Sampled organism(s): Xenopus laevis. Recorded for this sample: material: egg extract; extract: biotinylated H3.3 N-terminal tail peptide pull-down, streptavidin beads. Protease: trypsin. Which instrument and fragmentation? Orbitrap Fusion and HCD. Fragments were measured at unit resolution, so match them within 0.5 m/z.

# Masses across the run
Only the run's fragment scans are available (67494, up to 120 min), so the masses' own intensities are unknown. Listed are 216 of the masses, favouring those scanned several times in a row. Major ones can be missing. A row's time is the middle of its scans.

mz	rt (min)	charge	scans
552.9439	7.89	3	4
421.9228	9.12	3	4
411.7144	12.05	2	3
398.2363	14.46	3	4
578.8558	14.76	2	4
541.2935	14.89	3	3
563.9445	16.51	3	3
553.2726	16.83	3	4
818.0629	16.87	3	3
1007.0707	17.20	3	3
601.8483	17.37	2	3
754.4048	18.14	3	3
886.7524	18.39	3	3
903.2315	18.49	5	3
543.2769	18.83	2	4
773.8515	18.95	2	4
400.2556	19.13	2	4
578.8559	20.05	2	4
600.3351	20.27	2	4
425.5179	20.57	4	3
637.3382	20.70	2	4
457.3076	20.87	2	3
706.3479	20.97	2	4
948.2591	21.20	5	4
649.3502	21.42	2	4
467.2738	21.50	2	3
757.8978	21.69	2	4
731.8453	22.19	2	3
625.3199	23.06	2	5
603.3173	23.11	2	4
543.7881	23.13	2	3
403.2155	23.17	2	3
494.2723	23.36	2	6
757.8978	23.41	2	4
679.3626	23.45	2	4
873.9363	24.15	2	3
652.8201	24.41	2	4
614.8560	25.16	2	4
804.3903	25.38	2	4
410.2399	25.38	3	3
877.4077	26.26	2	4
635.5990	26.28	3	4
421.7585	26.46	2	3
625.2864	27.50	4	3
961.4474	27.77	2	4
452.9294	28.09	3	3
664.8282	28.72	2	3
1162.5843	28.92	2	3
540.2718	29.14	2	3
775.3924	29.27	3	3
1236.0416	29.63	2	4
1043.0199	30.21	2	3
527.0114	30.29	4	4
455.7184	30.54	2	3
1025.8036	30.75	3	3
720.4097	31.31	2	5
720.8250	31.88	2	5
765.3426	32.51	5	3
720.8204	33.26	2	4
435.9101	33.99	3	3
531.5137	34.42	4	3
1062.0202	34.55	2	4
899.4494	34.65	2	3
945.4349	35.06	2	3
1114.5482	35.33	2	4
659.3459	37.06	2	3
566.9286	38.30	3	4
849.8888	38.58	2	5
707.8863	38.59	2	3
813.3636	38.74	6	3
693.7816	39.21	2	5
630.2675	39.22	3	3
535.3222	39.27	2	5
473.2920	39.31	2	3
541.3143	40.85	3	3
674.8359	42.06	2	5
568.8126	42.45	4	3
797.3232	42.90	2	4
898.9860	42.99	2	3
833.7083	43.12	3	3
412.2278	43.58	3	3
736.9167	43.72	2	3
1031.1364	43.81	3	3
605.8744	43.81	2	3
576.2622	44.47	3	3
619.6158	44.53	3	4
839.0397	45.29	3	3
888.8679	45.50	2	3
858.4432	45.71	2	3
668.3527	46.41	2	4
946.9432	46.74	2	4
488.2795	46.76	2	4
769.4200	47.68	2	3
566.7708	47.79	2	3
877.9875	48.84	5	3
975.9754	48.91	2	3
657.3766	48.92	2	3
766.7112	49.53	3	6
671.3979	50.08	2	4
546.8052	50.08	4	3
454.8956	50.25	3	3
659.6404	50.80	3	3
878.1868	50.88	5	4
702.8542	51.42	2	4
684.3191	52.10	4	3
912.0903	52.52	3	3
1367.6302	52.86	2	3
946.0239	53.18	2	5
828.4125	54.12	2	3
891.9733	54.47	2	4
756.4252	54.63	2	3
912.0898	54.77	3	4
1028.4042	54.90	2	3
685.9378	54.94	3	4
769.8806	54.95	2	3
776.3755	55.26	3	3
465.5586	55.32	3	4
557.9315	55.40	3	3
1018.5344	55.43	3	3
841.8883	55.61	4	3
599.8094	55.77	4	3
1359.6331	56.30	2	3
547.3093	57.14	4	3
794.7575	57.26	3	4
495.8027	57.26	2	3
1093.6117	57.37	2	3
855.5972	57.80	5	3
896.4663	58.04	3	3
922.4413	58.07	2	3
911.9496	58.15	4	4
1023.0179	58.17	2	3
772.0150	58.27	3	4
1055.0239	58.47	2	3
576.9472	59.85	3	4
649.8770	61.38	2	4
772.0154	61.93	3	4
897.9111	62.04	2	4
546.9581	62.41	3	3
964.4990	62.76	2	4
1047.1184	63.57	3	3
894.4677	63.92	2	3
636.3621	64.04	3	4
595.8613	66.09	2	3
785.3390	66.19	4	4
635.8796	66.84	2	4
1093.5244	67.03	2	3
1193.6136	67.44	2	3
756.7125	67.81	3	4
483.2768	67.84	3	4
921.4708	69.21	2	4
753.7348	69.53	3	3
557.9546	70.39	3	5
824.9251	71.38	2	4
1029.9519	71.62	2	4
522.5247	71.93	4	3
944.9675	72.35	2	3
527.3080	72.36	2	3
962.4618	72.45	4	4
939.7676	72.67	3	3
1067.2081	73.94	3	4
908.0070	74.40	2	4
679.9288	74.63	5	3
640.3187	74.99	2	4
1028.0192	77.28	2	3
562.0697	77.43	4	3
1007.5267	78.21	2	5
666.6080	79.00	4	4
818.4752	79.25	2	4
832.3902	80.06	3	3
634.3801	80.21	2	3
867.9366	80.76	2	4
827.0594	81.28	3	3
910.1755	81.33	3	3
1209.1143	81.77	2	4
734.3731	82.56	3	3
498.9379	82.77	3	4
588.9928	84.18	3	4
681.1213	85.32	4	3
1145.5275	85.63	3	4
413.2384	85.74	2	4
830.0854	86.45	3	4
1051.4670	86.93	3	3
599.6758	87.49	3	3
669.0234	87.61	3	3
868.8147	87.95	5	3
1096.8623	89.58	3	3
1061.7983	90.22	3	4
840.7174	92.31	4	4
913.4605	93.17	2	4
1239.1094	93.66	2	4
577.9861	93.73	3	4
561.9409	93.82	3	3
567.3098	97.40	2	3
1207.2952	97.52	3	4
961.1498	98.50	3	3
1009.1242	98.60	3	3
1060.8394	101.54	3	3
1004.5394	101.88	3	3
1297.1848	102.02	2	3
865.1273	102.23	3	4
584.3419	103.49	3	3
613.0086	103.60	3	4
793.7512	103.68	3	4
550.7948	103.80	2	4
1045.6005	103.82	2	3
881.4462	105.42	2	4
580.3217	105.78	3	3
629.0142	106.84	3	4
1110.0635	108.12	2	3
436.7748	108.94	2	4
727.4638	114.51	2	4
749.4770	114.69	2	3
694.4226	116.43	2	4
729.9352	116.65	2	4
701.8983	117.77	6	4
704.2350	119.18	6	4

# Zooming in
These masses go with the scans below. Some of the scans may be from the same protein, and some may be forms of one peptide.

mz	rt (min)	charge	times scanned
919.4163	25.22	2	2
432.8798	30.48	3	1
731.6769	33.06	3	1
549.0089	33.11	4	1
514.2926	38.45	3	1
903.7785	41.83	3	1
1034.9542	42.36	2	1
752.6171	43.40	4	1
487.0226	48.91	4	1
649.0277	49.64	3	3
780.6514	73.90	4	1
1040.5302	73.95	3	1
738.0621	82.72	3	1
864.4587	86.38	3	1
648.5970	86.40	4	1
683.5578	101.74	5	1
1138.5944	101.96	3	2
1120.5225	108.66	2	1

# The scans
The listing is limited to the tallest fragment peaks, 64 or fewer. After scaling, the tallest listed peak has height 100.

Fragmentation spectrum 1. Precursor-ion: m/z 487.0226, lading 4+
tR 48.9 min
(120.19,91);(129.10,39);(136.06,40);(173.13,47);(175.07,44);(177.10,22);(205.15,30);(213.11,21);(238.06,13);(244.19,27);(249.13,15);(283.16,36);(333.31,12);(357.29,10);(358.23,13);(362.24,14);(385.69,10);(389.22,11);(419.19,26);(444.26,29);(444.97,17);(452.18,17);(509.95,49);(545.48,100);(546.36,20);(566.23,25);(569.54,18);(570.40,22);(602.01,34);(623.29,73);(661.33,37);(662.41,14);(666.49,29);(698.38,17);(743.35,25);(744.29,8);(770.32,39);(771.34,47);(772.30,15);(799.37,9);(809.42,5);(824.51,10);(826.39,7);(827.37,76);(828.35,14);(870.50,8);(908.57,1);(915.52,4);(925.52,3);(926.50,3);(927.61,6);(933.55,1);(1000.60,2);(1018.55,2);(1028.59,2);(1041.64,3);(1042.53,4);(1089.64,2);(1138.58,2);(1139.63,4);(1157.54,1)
Rank 1: KYPPQEIAMATVTALRR (prob. 0.99)
From: Fructose-bisphosphate aldolase (aldoa.L, Q3KPP7)
Matched peaks:
136.06: immonium Y
175.07: y(1)+
389.22: b(3)+
444.26: y(3)+ or y(8)++
509.95: y(9)++
545.48: y(10)++
602.01: y(11)++
666.49: y(12)++
698.38: y(6)-NH3+
743.35: b(6)+
744.29: b(6)+ 13C
827.37: y(15)++
870.50: y(8)-NH3+
927.61: b(8)+
1018.55: y(9)+
1041.64: b(9)-NH3+
1089.64: y(10)+

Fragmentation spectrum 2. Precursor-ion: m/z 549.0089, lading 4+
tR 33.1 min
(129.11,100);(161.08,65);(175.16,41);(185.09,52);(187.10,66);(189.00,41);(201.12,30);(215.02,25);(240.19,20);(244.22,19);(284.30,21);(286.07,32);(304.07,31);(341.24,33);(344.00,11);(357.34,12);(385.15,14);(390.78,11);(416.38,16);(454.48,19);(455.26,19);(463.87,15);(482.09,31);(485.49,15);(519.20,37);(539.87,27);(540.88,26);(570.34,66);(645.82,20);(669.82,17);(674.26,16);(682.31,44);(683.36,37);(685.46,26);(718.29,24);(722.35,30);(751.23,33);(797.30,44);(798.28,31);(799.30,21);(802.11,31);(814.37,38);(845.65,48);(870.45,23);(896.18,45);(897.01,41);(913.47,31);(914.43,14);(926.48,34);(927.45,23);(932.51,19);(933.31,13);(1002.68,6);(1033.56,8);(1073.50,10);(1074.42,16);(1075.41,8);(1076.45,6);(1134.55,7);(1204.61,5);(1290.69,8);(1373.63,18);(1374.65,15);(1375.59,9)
Rank 1: TSDVTSTKGNEFEDYCLKR (prob. 0.99)
From: ATP-dependent RNA helicase ddx6 (ddx6, P54824)
Matched peaks:
161.08: a(2)+
175.16: y(1)+
189.00: b(2)+
286.07: b(3)-H2O+
304.07: b(3)+
385.15: b(4)-H2O+
416.38: y(3)+
463.87: y(7)++
519.20: y(4)+
674.26: b(7)-H2O+
682.31: y(5)+
751.23: y(12)++
797.30: y(6)+
802.11: y(13)++
845.65: y(14)++
896.18: y(15)++
926.48: y(7)+
927.45: y(7)+ 13C
1002.68: y(17)++
1073.50: y(8)+
1373.63: y(11)+
1374.65: y(11)+ 13C

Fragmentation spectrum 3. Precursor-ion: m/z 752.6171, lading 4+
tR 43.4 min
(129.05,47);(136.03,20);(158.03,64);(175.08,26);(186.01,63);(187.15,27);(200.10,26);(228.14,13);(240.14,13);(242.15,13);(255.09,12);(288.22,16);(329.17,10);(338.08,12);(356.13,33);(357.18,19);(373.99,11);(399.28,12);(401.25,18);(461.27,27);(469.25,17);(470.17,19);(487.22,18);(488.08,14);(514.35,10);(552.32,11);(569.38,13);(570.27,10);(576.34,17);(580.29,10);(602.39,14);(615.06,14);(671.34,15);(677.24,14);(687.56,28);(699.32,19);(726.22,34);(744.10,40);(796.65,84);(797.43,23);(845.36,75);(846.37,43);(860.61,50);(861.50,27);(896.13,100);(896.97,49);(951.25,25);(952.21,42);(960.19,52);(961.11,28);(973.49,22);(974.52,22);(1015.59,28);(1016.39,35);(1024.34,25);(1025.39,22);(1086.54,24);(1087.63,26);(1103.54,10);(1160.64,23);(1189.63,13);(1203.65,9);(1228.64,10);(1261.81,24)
Rank 1: NASTIN[+0.9840]SGSQQQAQSMSSIIKPGDDWKK (prob. 0.35); or NASTINSGSQ[+0.9840]QQAQSMSSIIKPGDDWKK (prob. 0.30); or NASTINSGSQQ[+0.9840]QAQSMSSIIKPGDDWKK (prob. 0.10); or NASTINSGSQQQ[+0.9840]AQSMSSIIKPGDDWKK (prob. 0.10)
From: ATP-dependent RNA helicase ddx6 (ddx6, P54824)
Matched peaks, taking the likeliest candidate:
129.05: y(1)-H2O+
158.03: a(2)+
186.01: b(2)+
255.09: b(3)-H2O+
356.13: b(4)-H2O+
373.99: b(4)+
461.27: y(3)+
469.25: b(5)-H2O+
470.17: b(5)-NH3+
487.22: b(5)+
576.34: y(4)+
602.39: b(6)+
671.34: b(7)-H2O+
687.56: y(12)++
796.65: y(14)++
845.36: y(7)+
846.37: y(7)+ 13C
860.61: y(15)++
896.13: y(16)++
960.19: y(17)++
973.49: y(8)+
1024.34: y(18)++
1086.54: y(9)+
1203.65: y(22)++

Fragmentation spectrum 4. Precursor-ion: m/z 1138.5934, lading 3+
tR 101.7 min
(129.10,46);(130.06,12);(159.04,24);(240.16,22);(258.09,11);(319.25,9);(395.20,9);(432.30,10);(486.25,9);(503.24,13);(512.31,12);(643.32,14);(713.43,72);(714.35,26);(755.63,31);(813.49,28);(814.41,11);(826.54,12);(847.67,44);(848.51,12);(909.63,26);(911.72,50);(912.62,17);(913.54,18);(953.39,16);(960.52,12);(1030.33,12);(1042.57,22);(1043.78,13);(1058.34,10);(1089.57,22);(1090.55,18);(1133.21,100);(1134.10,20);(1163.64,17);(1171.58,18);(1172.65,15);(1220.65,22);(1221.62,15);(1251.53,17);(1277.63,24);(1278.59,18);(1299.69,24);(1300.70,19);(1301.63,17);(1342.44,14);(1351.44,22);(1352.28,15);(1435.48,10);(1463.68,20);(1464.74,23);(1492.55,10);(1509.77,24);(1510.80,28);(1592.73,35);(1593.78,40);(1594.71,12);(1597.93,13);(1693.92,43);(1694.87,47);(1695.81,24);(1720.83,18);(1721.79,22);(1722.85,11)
Rank 1: RELLMGIFEMGWEKPSPIQEESIPIALSGR (prob. 0.99)
From: ATP-dependent RNA helicase ddx6 (ddx6, P54824)
Matched peaks:
129.10: a(1)+
159.04: immonium W
258.09: a(2)+
319.25: y(3)+
432.30: y(4)+
486.25: y(5)-NH3+
503.24: y(5)+
512.31: b(4)+
643.32: b(5)+
713.43: y(7)+
714.35: y(7)+ 13C
755.63: y(14)++
813.49: b(7)+
814.41: b(7)+ 13C
826.54: y(8)+
847.67: y(16)++
909.63: b(15)++
911.72: y(17)++
913.54: y(9)+
953.39: b(16)++
960.52: b(8)+
1042.57: y(10)+
1058.34: b(18)++
1089.57: b(9)+
1090.55: b(9)+ 13C
1171.58: y(11)+
1172.65: y(11)+ 13C
1220.65: b(10)+
1221.62: b(10)+ 13C
1251.53: b(21)++
1277.63: b(11)+
1278.59: b(11)+ 13C
1299.69: y(12)+
1300.70: y(12)+ 13C
1351.44: b(23)++
1463.68: b(12)+
1509.77: y(14)+
1510.80: y(14)+ 13C
1592.73: b(13)+
1593.78: b(13)+ 13C
1693.92: y(16)+
1694.87: y(16)+ 13C
1720.83: b(14)+
1721.79: b(14)+ 13C

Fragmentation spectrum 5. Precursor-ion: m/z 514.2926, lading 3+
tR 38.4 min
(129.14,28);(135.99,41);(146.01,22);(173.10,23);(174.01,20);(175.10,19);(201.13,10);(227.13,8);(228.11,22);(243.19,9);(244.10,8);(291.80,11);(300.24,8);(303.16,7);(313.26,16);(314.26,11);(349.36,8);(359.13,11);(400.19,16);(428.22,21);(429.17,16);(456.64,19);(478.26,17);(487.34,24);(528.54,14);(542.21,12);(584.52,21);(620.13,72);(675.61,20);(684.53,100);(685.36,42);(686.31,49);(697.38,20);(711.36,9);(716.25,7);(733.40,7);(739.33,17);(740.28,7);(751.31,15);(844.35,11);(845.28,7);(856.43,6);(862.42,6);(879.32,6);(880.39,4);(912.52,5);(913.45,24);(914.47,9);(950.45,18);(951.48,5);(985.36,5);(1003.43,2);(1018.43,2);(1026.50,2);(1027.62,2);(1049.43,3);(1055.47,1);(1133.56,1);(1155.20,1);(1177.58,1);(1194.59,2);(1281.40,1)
Rank 1: [+42.0106]-MEASRVQPIKLAR (prob. 0.99)
From: Small ribosomal subunit protein eS28 (rps28.L, A0A974DZW0)
Matched peaks:
146.01: a(1)+
228.11: y(2)-H2O+
303.16: b(2)+
349.36: y(6)++
359.13: y(3)+
456.64: y(12)+++ or b(12)+++
487.34: y(4)+
584.52: y(10)++
620.13: y(11)++
684.53: y(12)++
697.38: y(6)+
716.25: b(6)+
844.35: b(7)+
845.28: b(7)+ 13C

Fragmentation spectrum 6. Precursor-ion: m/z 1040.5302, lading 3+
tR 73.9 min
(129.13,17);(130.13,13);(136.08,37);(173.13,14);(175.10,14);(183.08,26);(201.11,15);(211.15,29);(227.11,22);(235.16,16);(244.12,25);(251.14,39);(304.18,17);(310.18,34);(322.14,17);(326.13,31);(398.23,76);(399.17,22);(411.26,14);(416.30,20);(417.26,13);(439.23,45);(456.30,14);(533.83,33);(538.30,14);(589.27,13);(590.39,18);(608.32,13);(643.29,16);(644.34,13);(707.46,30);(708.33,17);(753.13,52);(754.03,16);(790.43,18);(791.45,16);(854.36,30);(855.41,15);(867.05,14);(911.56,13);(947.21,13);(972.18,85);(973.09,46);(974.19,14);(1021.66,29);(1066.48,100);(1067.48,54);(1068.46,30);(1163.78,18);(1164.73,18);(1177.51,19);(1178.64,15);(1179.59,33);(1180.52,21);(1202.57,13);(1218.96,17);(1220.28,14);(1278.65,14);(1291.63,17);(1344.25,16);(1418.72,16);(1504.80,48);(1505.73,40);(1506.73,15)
Rank 1: YASICQQNGIVPIVEPEVLPDGEHDLKR (prob. 0.99)
From: Fructose-bisphosphate aldolase (aldoa.L, Q3KPP7)
Matched peaks:
136.08: immonium Y
175.10: y(1)+
235.16: b(2)+
304.18: b(3)-H2O+
322.14: b(3)+
398.23: y(3)-H2O+
399.17: y(3)-H2O+ 13C
416.30: y(3)+
533.83: y(9)++
538.30: b(5)+
590.39: y(10)++
753.13: y(13)++
854.36: y(7)+
855.41: y(7)+ 13C
867.05: y(15)++
972.18: y(17)++
1021.66: y(18)++
1066.48: y(9)+
1067.48: y(9)+ 13C
1163.78: y(21)++
1177.51: b(11)+
1178.64: b(11)+ 13C
1179.59: y(10)+
1180.52: y(10)+ 13C
1278.65: y(11)+
1291.63: y(23)++
1504.80: y(13)+
1505.73: y(13)+ 13C

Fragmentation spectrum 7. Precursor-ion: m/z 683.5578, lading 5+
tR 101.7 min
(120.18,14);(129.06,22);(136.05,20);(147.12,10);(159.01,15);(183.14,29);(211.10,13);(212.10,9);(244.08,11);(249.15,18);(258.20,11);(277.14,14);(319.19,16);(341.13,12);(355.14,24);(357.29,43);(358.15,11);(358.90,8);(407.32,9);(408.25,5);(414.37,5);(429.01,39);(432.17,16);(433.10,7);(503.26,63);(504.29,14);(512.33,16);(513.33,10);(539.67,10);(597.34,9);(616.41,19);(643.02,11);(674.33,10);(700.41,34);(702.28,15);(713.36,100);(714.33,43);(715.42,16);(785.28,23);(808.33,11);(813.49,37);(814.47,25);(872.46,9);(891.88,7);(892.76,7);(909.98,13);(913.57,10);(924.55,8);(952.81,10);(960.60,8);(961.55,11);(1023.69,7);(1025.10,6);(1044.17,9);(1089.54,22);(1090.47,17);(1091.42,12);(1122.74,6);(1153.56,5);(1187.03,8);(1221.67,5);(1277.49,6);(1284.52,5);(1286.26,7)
The same neutral mass as scan 4, in a different charge state and at about the same time. Recurring here: that scan's b(7)+, b(8)+, b(9)+, y(3)+, y(4)+, y(5)+, y(7)+ and y(9)+.
Rank 1: RELLMGIFEMGWEKPSPIQEESIPIALSGR (prob. 0.99)
From: ATP-dependent RNA helicase ddx6 (ddx6, P54824)
Matched peaks:
120.18: immonium F
129.06: a(1)+
159.01: immonium W
258.20: a(2)+
319.19: y(3)+
357.29: y(7)++
407.32: b(7)++
432.17: y(4)+
503.26: y(5)+
504.29: y(5)+ 13C
512.33: b(4)+
616.41: y(6)+
700.41: b(6)+
713.36: y(7)+
714.33: y(7)+ 13C
813.49: b(7)+
814.47: b(7)+ 13C
913.57: y(9)+
924.55: y(25)+++
960.60: b(8)+
1089.54: b(9)+
1090.47: b(9)+ 13C
1153.56: y(11)-H2O+
1187.03: b(20)++

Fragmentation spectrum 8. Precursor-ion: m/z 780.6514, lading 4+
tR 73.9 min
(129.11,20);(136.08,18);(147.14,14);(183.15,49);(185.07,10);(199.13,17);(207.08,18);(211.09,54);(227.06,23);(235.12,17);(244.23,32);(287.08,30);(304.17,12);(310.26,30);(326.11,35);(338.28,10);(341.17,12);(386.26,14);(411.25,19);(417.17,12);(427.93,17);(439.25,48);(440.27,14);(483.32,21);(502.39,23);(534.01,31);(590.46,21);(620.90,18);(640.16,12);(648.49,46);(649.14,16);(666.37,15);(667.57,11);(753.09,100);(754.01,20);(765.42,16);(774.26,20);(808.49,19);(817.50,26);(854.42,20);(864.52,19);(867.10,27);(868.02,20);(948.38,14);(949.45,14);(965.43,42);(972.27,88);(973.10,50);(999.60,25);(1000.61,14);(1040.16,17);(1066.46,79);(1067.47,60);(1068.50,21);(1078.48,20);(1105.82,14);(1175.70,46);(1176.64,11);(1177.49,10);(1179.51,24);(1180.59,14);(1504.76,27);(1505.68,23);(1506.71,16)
The same neutral mass as scan 6, in a different charge state and at about the same time. Shared peaks include scan 6's y(9)+, y(9)++, y(10)+, y(10)++, y(13)+, y(13)++, y(15)++ and y(17)++.
Rank 1: YASICQQNGIVPIVEPEVLPDGEHDLKR (prob. 0.90)
From: Fructose-bisphosphate aldolase (aldoa.L, Q3KPP7)
Matched peaks:
136.08: immonium Y
207.08: a(2)+
235.12: b(2)+
304.17: b(3)-H2O+
417.17: b(4)-H2O+
427.93: y(7)++
483.32: b(9)++
534.01: y(9)++
590.46: y(10)++
648.49: y(17)+++
649.14: b(6)-NH3+
666.37: b(6)+
753.09: y(13)++
808.49: b(15)++ or y(14)-H2O++
817.50: y(14)++
854.42: y(7)+
867.10: y(15)++
948.38: b(9)-NH3+
965.43: b(9)+
972.27: y(17)++
1066.46: y(9)+
1067.47: y(9)+ 13C
1078.48: b(10)+
1179.51: y(10)+
1180.59: y(10)+ 13C
1504.76: y(13)+
1505.68: y(13)+ 13C

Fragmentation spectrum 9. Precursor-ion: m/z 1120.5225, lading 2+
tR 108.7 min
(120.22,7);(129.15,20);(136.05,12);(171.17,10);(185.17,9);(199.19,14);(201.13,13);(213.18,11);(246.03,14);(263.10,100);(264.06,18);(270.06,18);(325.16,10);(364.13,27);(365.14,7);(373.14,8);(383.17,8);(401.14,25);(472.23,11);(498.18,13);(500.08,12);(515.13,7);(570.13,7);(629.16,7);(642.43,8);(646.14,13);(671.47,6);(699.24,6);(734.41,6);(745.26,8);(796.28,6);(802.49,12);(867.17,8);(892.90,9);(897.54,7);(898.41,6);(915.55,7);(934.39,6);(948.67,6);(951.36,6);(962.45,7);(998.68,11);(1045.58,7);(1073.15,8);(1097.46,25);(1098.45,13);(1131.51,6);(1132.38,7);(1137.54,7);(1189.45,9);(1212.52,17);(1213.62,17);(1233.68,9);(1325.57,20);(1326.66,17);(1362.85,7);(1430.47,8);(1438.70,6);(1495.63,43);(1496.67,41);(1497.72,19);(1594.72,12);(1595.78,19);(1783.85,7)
Rank 1: MNPDGMVGLLDYREDGITPF (prob. 0.99)
From: Translationally-controlled tumor protein homolog (tpt1, Q7ZYF2)
Matched peaks:
120.22: immonium F
136.05: immonium Y
246.03: b(2)+
263.10: y(2)+
325.16: b(3)-H2O+
364.13: y(3)+
365.14: y(3)+ 13C
498.18: b(5)-NH3+
515.13: b(5)+
629.16: b(6)-NH3+
646.14: b(6)+
745.26: b(7)+
796.28: b(14)++
897.54: b(9)-H2O+
915.55: b(9)+
934.39: y(8)+
1097.46: y(9)+
1098.45: y(9)+ 13C
1212.52: y(10)+
1325.57: y(11)+
1326.66: y(11)+ 13C
1438.70: y(12)+
1495.63: y(13)+
1496.67: y(13)+ 13C
1594.72: y(14)+

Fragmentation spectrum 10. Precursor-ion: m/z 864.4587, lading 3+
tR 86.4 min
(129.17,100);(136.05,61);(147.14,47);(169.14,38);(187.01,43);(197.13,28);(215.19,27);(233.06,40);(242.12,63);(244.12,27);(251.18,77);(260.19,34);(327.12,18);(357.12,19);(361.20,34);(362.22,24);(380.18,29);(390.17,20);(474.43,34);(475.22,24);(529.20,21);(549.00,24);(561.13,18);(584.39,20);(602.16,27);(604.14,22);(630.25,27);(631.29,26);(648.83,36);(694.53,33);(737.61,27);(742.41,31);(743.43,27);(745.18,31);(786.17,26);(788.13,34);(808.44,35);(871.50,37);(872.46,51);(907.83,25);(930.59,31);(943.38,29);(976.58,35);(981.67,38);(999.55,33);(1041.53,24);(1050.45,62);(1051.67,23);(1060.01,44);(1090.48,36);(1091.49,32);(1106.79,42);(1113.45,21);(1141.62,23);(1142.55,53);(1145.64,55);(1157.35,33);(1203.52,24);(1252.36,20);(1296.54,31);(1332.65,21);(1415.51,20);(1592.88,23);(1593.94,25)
Rank 1: FMTLHLQKPYEINLMEELTLK (prob. 0.99)
From: ATP-dependent RNA helicase ddx6 (ddx6, P54824)
Matched peaks:
129.17: y(1)-H2O+
136.05: immonium Y
147.14: y(1)+
242.12: y(2)-H2O+
251.18: a(2)+
260.19: y(2)+
361.20: y(3)+
380.18: b(3)+
474.43: y(4)+
549.00: b(9)++
630.25: b(5)+ or b(10)++
742.41: b(12)-H2O++
808.44: b(13)++
871.50: b(7)+
930.59: b(15)++
976.58: y(8)+
981.67: y(16)++
999.55: b(8)+
1041.53: y(17)-NH3++ or y(17)-H2O++
1050.45: y(17)++ or b(17)-H2O++
1060.01: b(17)++
1090.48: y(9)+
1106.79: y(18)++
1157.35: y(19)++
1332.65: y(11)+
1592.88: y(13)+
1593.94: y(13)+ 13C

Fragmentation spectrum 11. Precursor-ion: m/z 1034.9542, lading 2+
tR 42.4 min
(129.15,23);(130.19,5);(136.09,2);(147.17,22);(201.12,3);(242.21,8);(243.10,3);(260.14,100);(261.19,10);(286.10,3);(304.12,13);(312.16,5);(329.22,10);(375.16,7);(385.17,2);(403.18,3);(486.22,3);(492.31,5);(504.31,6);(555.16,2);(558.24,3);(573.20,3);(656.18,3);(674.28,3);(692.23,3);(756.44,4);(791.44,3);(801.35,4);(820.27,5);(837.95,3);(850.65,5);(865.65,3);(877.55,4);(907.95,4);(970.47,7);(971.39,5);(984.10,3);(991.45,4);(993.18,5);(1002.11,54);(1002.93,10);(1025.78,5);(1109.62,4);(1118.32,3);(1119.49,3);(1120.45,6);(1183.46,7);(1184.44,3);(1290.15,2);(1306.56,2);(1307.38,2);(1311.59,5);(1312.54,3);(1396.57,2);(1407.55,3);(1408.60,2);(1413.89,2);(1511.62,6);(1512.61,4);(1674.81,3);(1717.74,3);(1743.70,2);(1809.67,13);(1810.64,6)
Rank 1: TSDVTSTKGNEFEDYC[+31.9898]LK (prob. 0.90)
From: ATP-dependent RNA helicase ddx6 (ddx6, P54824)
Matched peaks:
129.15: y(1)-H2O+
136.09: immonium Y
147.17: y(1)+
242.21: y(2)-H2O+
260.14: y(2)+
286.10: b(3)-H2O+
304.12: b(3)+
375.16: a(4)+
385.17: b(4)-H2O+
403.18: b(4)+
486.22: b(5)-H2O+
504.31: b(5)+
558.24: y(4)+
573.20: b(6)-H2O+
656.18: y(5)-NH3+
674.28: b(7)-H2O+
692.23: b(7)+
820.27: b(8)+
991.45: b(10)+
1120.45: b(11)+
1396.57: b(13)+
1511.62: b(14)+
1512.61: b(14)+ 13C
1674.81: b(15)+
1809.67: b(16)+
1810.64: b(16)+ 13C

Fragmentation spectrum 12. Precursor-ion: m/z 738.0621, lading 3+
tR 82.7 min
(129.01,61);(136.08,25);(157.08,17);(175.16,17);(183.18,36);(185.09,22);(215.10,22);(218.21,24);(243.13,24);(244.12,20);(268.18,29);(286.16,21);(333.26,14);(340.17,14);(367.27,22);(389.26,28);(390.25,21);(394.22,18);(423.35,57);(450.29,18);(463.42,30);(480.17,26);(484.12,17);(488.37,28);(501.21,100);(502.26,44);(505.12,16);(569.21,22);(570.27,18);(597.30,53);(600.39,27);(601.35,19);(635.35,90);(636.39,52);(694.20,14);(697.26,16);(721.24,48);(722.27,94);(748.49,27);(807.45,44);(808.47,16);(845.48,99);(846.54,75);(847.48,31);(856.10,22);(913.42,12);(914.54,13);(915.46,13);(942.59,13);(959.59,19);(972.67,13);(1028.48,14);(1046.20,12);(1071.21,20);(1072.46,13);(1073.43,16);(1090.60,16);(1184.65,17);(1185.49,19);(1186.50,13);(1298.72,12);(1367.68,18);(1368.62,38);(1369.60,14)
Rank 1: LAQHFPITTDENPIFVLTR (prob. 0.99)
From: Serine/threonine-protein kinase TBK1 (tbk1, Q6DFJ6)
Matched peaks:
175.16: y(1)+
185.09: b(2)+
389.26: y(3)+
423.35: y(7)++
450.29: b(4)+
488.37: y(4)+
597.30: b(5)+
635.35: y(5)+
748.49: y(6)+
807.45: b(7)+
845.48: y(7)+
942.59: y(8)-NH3+
959.59: y(8)+
1367.68: b(12)+

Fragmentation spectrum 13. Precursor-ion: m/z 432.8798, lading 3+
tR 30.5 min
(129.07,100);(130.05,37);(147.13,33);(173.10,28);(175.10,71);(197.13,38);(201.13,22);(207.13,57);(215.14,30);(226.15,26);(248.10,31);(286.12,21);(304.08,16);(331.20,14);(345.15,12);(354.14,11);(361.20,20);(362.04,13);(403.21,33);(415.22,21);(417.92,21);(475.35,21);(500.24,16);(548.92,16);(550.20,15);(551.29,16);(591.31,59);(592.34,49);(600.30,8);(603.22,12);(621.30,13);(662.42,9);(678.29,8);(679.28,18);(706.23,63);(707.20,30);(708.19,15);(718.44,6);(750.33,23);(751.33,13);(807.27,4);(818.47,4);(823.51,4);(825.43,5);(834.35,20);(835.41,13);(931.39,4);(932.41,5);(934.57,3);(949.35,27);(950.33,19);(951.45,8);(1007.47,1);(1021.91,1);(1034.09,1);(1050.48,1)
Rank 1: LSFDKDGMVER (prob. 0.99)
From: Transaldolase (XELAEV_18022141mg, A0A974HNE9)
Matched peaks:
173.10: a(2)+
175.10: y(1)+
201.13: b(2)+
286.12: y(2)-H2O+
304.08: y(2)+
354.14: y(6)++ or b(6)++
403.21: y(3)+
417.92: y(7)++
475.35: y(8)++
548.92: y(9)++
591.31: y(5)+ or b(5)+
678.29: a(6)+
706.23: y(6)+ or b(6)+
834.35: y(7)+
835.41: y(7)+ 13C
931.39: y(8)-H2O+
932.41: y(8)-NH3+
949.35: y(8)+
950.33: y(8)+ 13C

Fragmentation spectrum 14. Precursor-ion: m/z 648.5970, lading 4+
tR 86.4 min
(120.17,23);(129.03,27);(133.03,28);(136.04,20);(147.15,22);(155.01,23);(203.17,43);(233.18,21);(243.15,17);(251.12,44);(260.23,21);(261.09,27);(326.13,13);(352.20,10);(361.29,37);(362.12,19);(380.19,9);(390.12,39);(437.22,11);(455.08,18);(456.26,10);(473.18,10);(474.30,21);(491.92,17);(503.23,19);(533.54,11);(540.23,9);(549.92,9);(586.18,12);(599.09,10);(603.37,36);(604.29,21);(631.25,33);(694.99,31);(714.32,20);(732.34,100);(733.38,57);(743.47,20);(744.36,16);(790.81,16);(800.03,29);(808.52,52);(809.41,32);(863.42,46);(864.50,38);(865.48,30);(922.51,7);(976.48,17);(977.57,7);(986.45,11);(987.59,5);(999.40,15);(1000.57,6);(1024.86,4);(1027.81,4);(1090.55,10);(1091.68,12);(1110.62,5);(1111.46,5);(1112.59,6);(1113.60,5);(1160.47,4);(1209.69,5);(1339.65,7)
Same neutral mass as scan 10, at another charge and at about the same time. Shared peaks include scan 10's b(3)+, b(13)++, y(1)+, y(2)+, y(3)+, y(4)+, y(8)+ and y(9)+.
Rank 1: FMTLHLQKPYEINLMEELTLK (prob. 0.99)
From: ATP-dependent RNA helicase ddx6 (ddx6, P54824)
Matched peaks:
120.17: immonium F
129.03: y(1)-H2O+
136.04: immonium Y
147.15: y(1)+
243.15: y(2)-NH3+
251.12: a(2)+
260.23: y(2)+
261.09: b(2)-H2O+
352.20: a(3)+
361.29: y(3)+
380.19: b(3)+
474.30: y(4)+
603.37: y(5)+
694.99: b(11)++
714.32: y(6)-H2O+
732.34: y(6)+
733.38: y(6)+ 13C
743.47: b(6)+
808.52: b(13)++
863.42: y(7)+
976.48: y(8)+
977.57: y(8)+ 13C
986.45: b(16)-NH3++ or b(16)-H2O++
1090.55: y(9)+

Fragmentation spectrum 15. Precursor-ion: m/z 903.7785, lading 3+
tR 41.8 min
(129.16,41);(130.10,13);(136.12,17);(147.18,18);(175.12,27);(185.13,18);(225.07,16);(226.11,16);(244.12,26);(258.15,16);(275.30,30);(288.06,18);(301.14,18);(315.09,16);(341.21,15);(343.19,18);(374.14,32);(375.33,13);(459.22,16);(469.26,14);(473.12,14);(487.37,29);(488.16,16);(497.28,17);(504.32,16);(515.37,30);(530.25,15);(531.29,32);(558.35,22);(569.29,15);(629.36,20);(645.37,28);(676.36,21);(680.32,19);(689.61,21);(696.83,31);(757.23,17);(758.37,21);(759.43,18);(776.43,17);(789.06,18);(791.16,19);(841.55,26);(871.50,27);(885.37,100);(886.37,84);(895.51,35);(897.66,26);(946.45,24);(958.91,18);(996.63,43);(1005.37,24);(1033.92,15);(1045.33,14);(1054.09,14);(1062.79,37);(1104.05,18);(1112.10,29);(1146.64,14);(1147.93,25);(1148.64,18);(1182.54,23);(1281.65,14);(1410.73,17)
Rank 1: TADQAVDQETQIQVNLHSQNSNLR (prob. 0.90)
From: C2H2-type domain-containing protein (znf839.L, A0A974H873)
Matched peaks:
175.12: y(1)+
288.06: b(3)+ or y(2)+
459.22: a(5)+
487.37: b(5)+
569.29: b(6)-NH3+
946.45: b(17)++
1005.37: y(17)++
1062.79: y(18)++
1112.10: y(19)++
1147.93: y(20)++
1182.54: y(10)+
1281.65: y(11)+

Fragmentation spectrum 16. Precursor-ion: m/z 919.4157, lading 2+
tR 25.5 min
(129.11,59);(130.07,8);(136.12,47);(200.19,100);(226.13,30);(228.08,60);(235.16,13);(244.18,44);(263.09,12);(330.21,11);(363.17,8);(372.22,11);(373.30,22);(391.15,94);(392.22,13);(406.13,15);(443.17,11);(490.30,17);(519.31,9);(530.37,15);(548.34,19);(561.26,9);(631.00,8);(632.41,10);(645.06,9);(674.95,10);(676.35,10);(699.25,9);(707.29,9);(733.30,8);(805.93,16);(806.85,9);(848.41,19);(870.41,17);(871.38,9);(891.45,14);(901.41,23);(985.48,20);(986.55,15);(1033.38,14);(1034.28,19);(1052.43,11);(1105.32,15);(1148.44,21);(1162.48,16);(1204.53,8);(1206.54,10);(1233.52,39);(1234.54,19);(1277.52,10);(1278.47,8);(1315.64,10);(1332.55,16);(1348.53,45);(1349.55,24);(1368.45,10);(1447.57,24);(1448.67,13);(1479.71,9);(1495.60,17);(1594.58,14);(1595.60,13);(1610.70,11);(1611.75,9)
Rank 1: NLYVAEYHSESGEDKP (prob. 0.99)
From: ATP-dependent RNA helicase ddx6 (ddx6, P54824)
Matched peaks:
136.12: immonium Y
200.19: a(2)+
226.13: y(2)-H2O+
228.08: b(2)+
244.18: y(2)+
363.17: a(3)+
391.15: b(3)+
392.22: b(3)+ 13C
490.30: b(4)+
561.26: b(5)+
674.95: y(12)++
805.93: y(14)++
848.41: y(8)+
985.48: y(9)+
986.55: y(9)+ 13C
1148.44: y(10)+
1206.54: b(10)+
1277.52: y(11)+
1278.47: y(11)+ 13C
1332.55: b(12)-H2O+
1348.53: y(12)+
1349.55: y(12)+ 13C
1447.57: y(13)+
1448.67: y(13)+ 13C
1479.71: b(13)+
1594.58: b(14)+
1595.60: b(14)+ 13C
1610.70: y(14)+
1611.75: y(14)+ 13C

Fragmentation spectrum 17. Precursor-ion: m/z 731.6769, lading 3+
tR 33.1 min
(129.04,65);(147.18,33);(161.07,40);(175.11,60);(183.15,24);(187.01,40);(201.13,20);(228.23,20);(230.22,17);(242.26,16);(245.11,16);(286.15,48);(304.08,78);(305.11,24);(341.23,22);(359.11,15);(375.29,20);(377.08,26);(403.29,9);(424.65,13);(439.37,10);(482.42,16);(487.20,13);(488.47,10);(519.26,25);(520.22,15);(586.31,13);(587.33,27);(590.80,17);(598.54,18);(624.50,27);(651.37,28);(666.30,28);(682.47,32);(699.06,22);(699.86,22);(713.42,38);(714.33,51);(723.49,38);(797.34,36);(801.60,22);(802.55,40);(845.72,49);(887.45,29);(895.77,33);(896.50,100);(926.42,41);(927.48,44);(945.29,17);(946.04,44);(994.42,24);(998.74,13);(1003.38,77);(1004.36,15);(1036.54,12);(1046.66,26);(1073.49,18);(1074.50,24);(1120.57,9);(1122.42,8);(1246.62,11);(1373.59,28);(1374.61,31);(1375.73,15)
Same neutral mass as scan 2, at another charge and at about the same time. The peaks in common include that scan's y(4)+, y(5)+, y(6)+, y(7)+, y(8)+, y(11)+, y(14)++ and y(15)++.
Rank 1: TSDVTSTKGNEFEDYCLKR (prob. 0.99)
From: ATP-dependent RNA helicase ddx6 (ddx6, P54824)
Matched peaks:
161.07: a(2)+
175.11: y(1)+
286.15: y(2)-NH3+ or b(3)-H2O+
304.08: b(3)+
403.29: b(4)+
439.37: b(9)++
487.20: b(10)-H2O++ or b(5)-NH3+
519.26: y(4)+
682.47: y(5)+
699.06: b(13)++
797.34: y(6)+
845.72: y(14)++
895.77: y(15)++
926.42: y(7)+
946.04: b(17)++
1003.38: y(17)++
1046.66: y(18)++
1073.49: y(8)+
1120.57: b(11)+
1373.59: y(11)+

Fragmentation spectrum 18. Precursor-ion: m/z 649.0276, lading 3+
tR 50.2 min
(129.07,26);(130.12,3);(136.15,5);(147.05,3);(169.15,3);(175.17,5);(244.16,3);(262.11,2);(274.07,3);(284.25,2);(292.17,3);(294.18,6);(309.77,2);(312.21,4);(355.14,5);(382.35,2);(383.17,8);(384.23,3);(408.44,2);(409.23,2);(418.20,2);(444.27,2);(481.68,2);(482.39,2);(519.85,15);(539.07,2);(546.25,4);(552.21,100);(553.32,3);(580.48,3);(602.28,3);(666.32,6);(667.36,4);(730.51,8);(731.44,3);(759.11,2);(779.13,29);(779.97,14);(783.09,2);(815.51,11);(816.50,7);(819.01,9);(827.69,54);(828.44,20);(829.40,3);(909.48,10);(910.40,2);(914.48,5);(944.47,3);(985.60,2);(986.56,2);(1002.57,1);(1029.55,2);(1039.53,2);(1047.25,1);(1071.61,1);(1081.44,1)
Same neutral mass as scan 1, in a different charge state. Recurring here: that scan's y(1)+, y(12)++ and y(15)++.
Rank 1: KYPPQEIAMATVTALRR (prob. 0.99)
From: Fructose-bisphosphate aldolase (aldoa.L, Q3KPP7)
Matched peaks:
136.15: immonium Y
175.17: y(1)+
274.07: b(2)-H2O+
292.17: b(2)+
519.85: y(14)+++
552.21: y(15)+++
666.32: y(12)++
730.51: y(13)++
779.13: y(14)++
827.69: y(15)++
828.44: a(7)+
909.48: y(16)++ or b(8)-H2O+

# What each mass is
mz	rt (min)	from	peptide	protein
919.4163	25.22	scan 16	NLYVAEYHSESGEDKP	ddx6
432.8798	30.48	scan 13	LSFDKDGMVER	Transaldolase (A0A974HNE9)
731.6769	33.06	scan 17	TSDVTSTKGNEFEDYCLKR	ddx6
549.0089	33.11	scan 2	TSDVTSTKGNEFEDYCLKR	ddx6
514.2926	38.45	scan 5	[+42.0106]-MEASRVQPIKLAR	rps28.L
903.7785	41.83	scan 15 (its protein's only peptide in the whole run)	TADQAVDQETQIQVNLHSQNSNLR	znf839.L (rests on one peptide)
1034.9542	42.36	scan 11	TSDVTSTKGNEFEDYC[+31.9898]LK	ddx6
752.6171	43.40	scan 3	NASTIN[+0.9840]SGSQQQAQSMSSIIKPGDDWKK (site uncertain)	ddx6
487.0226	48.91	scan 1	KYPPQEIAMATVTALRR	aldoa.L
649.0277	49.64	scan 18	KYPPQEIAMATVTALRR	aldoa.L
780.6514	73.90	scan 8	YASICQQNGIVPIVEPEVLPDGEHDLKR	aldoa.L
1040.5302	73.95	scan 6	YASICQQNGIVPIVEPEVLPDGEHDLKR	aldoa.L
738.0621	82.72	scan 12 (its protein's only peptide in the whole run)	LAQHFPITTDENPIFVLTR	tbk1 (rests on one peptide)
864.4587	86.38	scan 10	FMTLHLQKPYEINLMEELTLK	ddx6
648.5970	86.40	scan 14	FMTLHLQKPYEINLMEELTLK	ddx6
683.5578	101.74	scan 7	RELLMGIFEMGWEKPSPIQEESIPIALSGR	ddx6
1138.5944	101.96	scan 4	RELLMGIFEMGWEKPSPIQEESIPIALSGR	ddx6
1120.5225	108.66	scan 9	MNPDGMVGLLDYREDGITPF	tpt1

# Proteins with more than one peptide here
- Scans 1, 6, 8 and 18: 2 peptides of Fructose-bisphosphate aldolase (aldoa.L, Q3KPP7). These scans cover residues 174-201 and 243-259 of its 364 residues.
- Scans 2, 3, 4, 7, 10, 11, 14, 16 and 17: 6 peptides of ATP-dependent RNA helicase ddx6 (ddx6, P54824). These scans cover residues 46-73, 86-133, 286-306 and 466-481 of its 481 residues.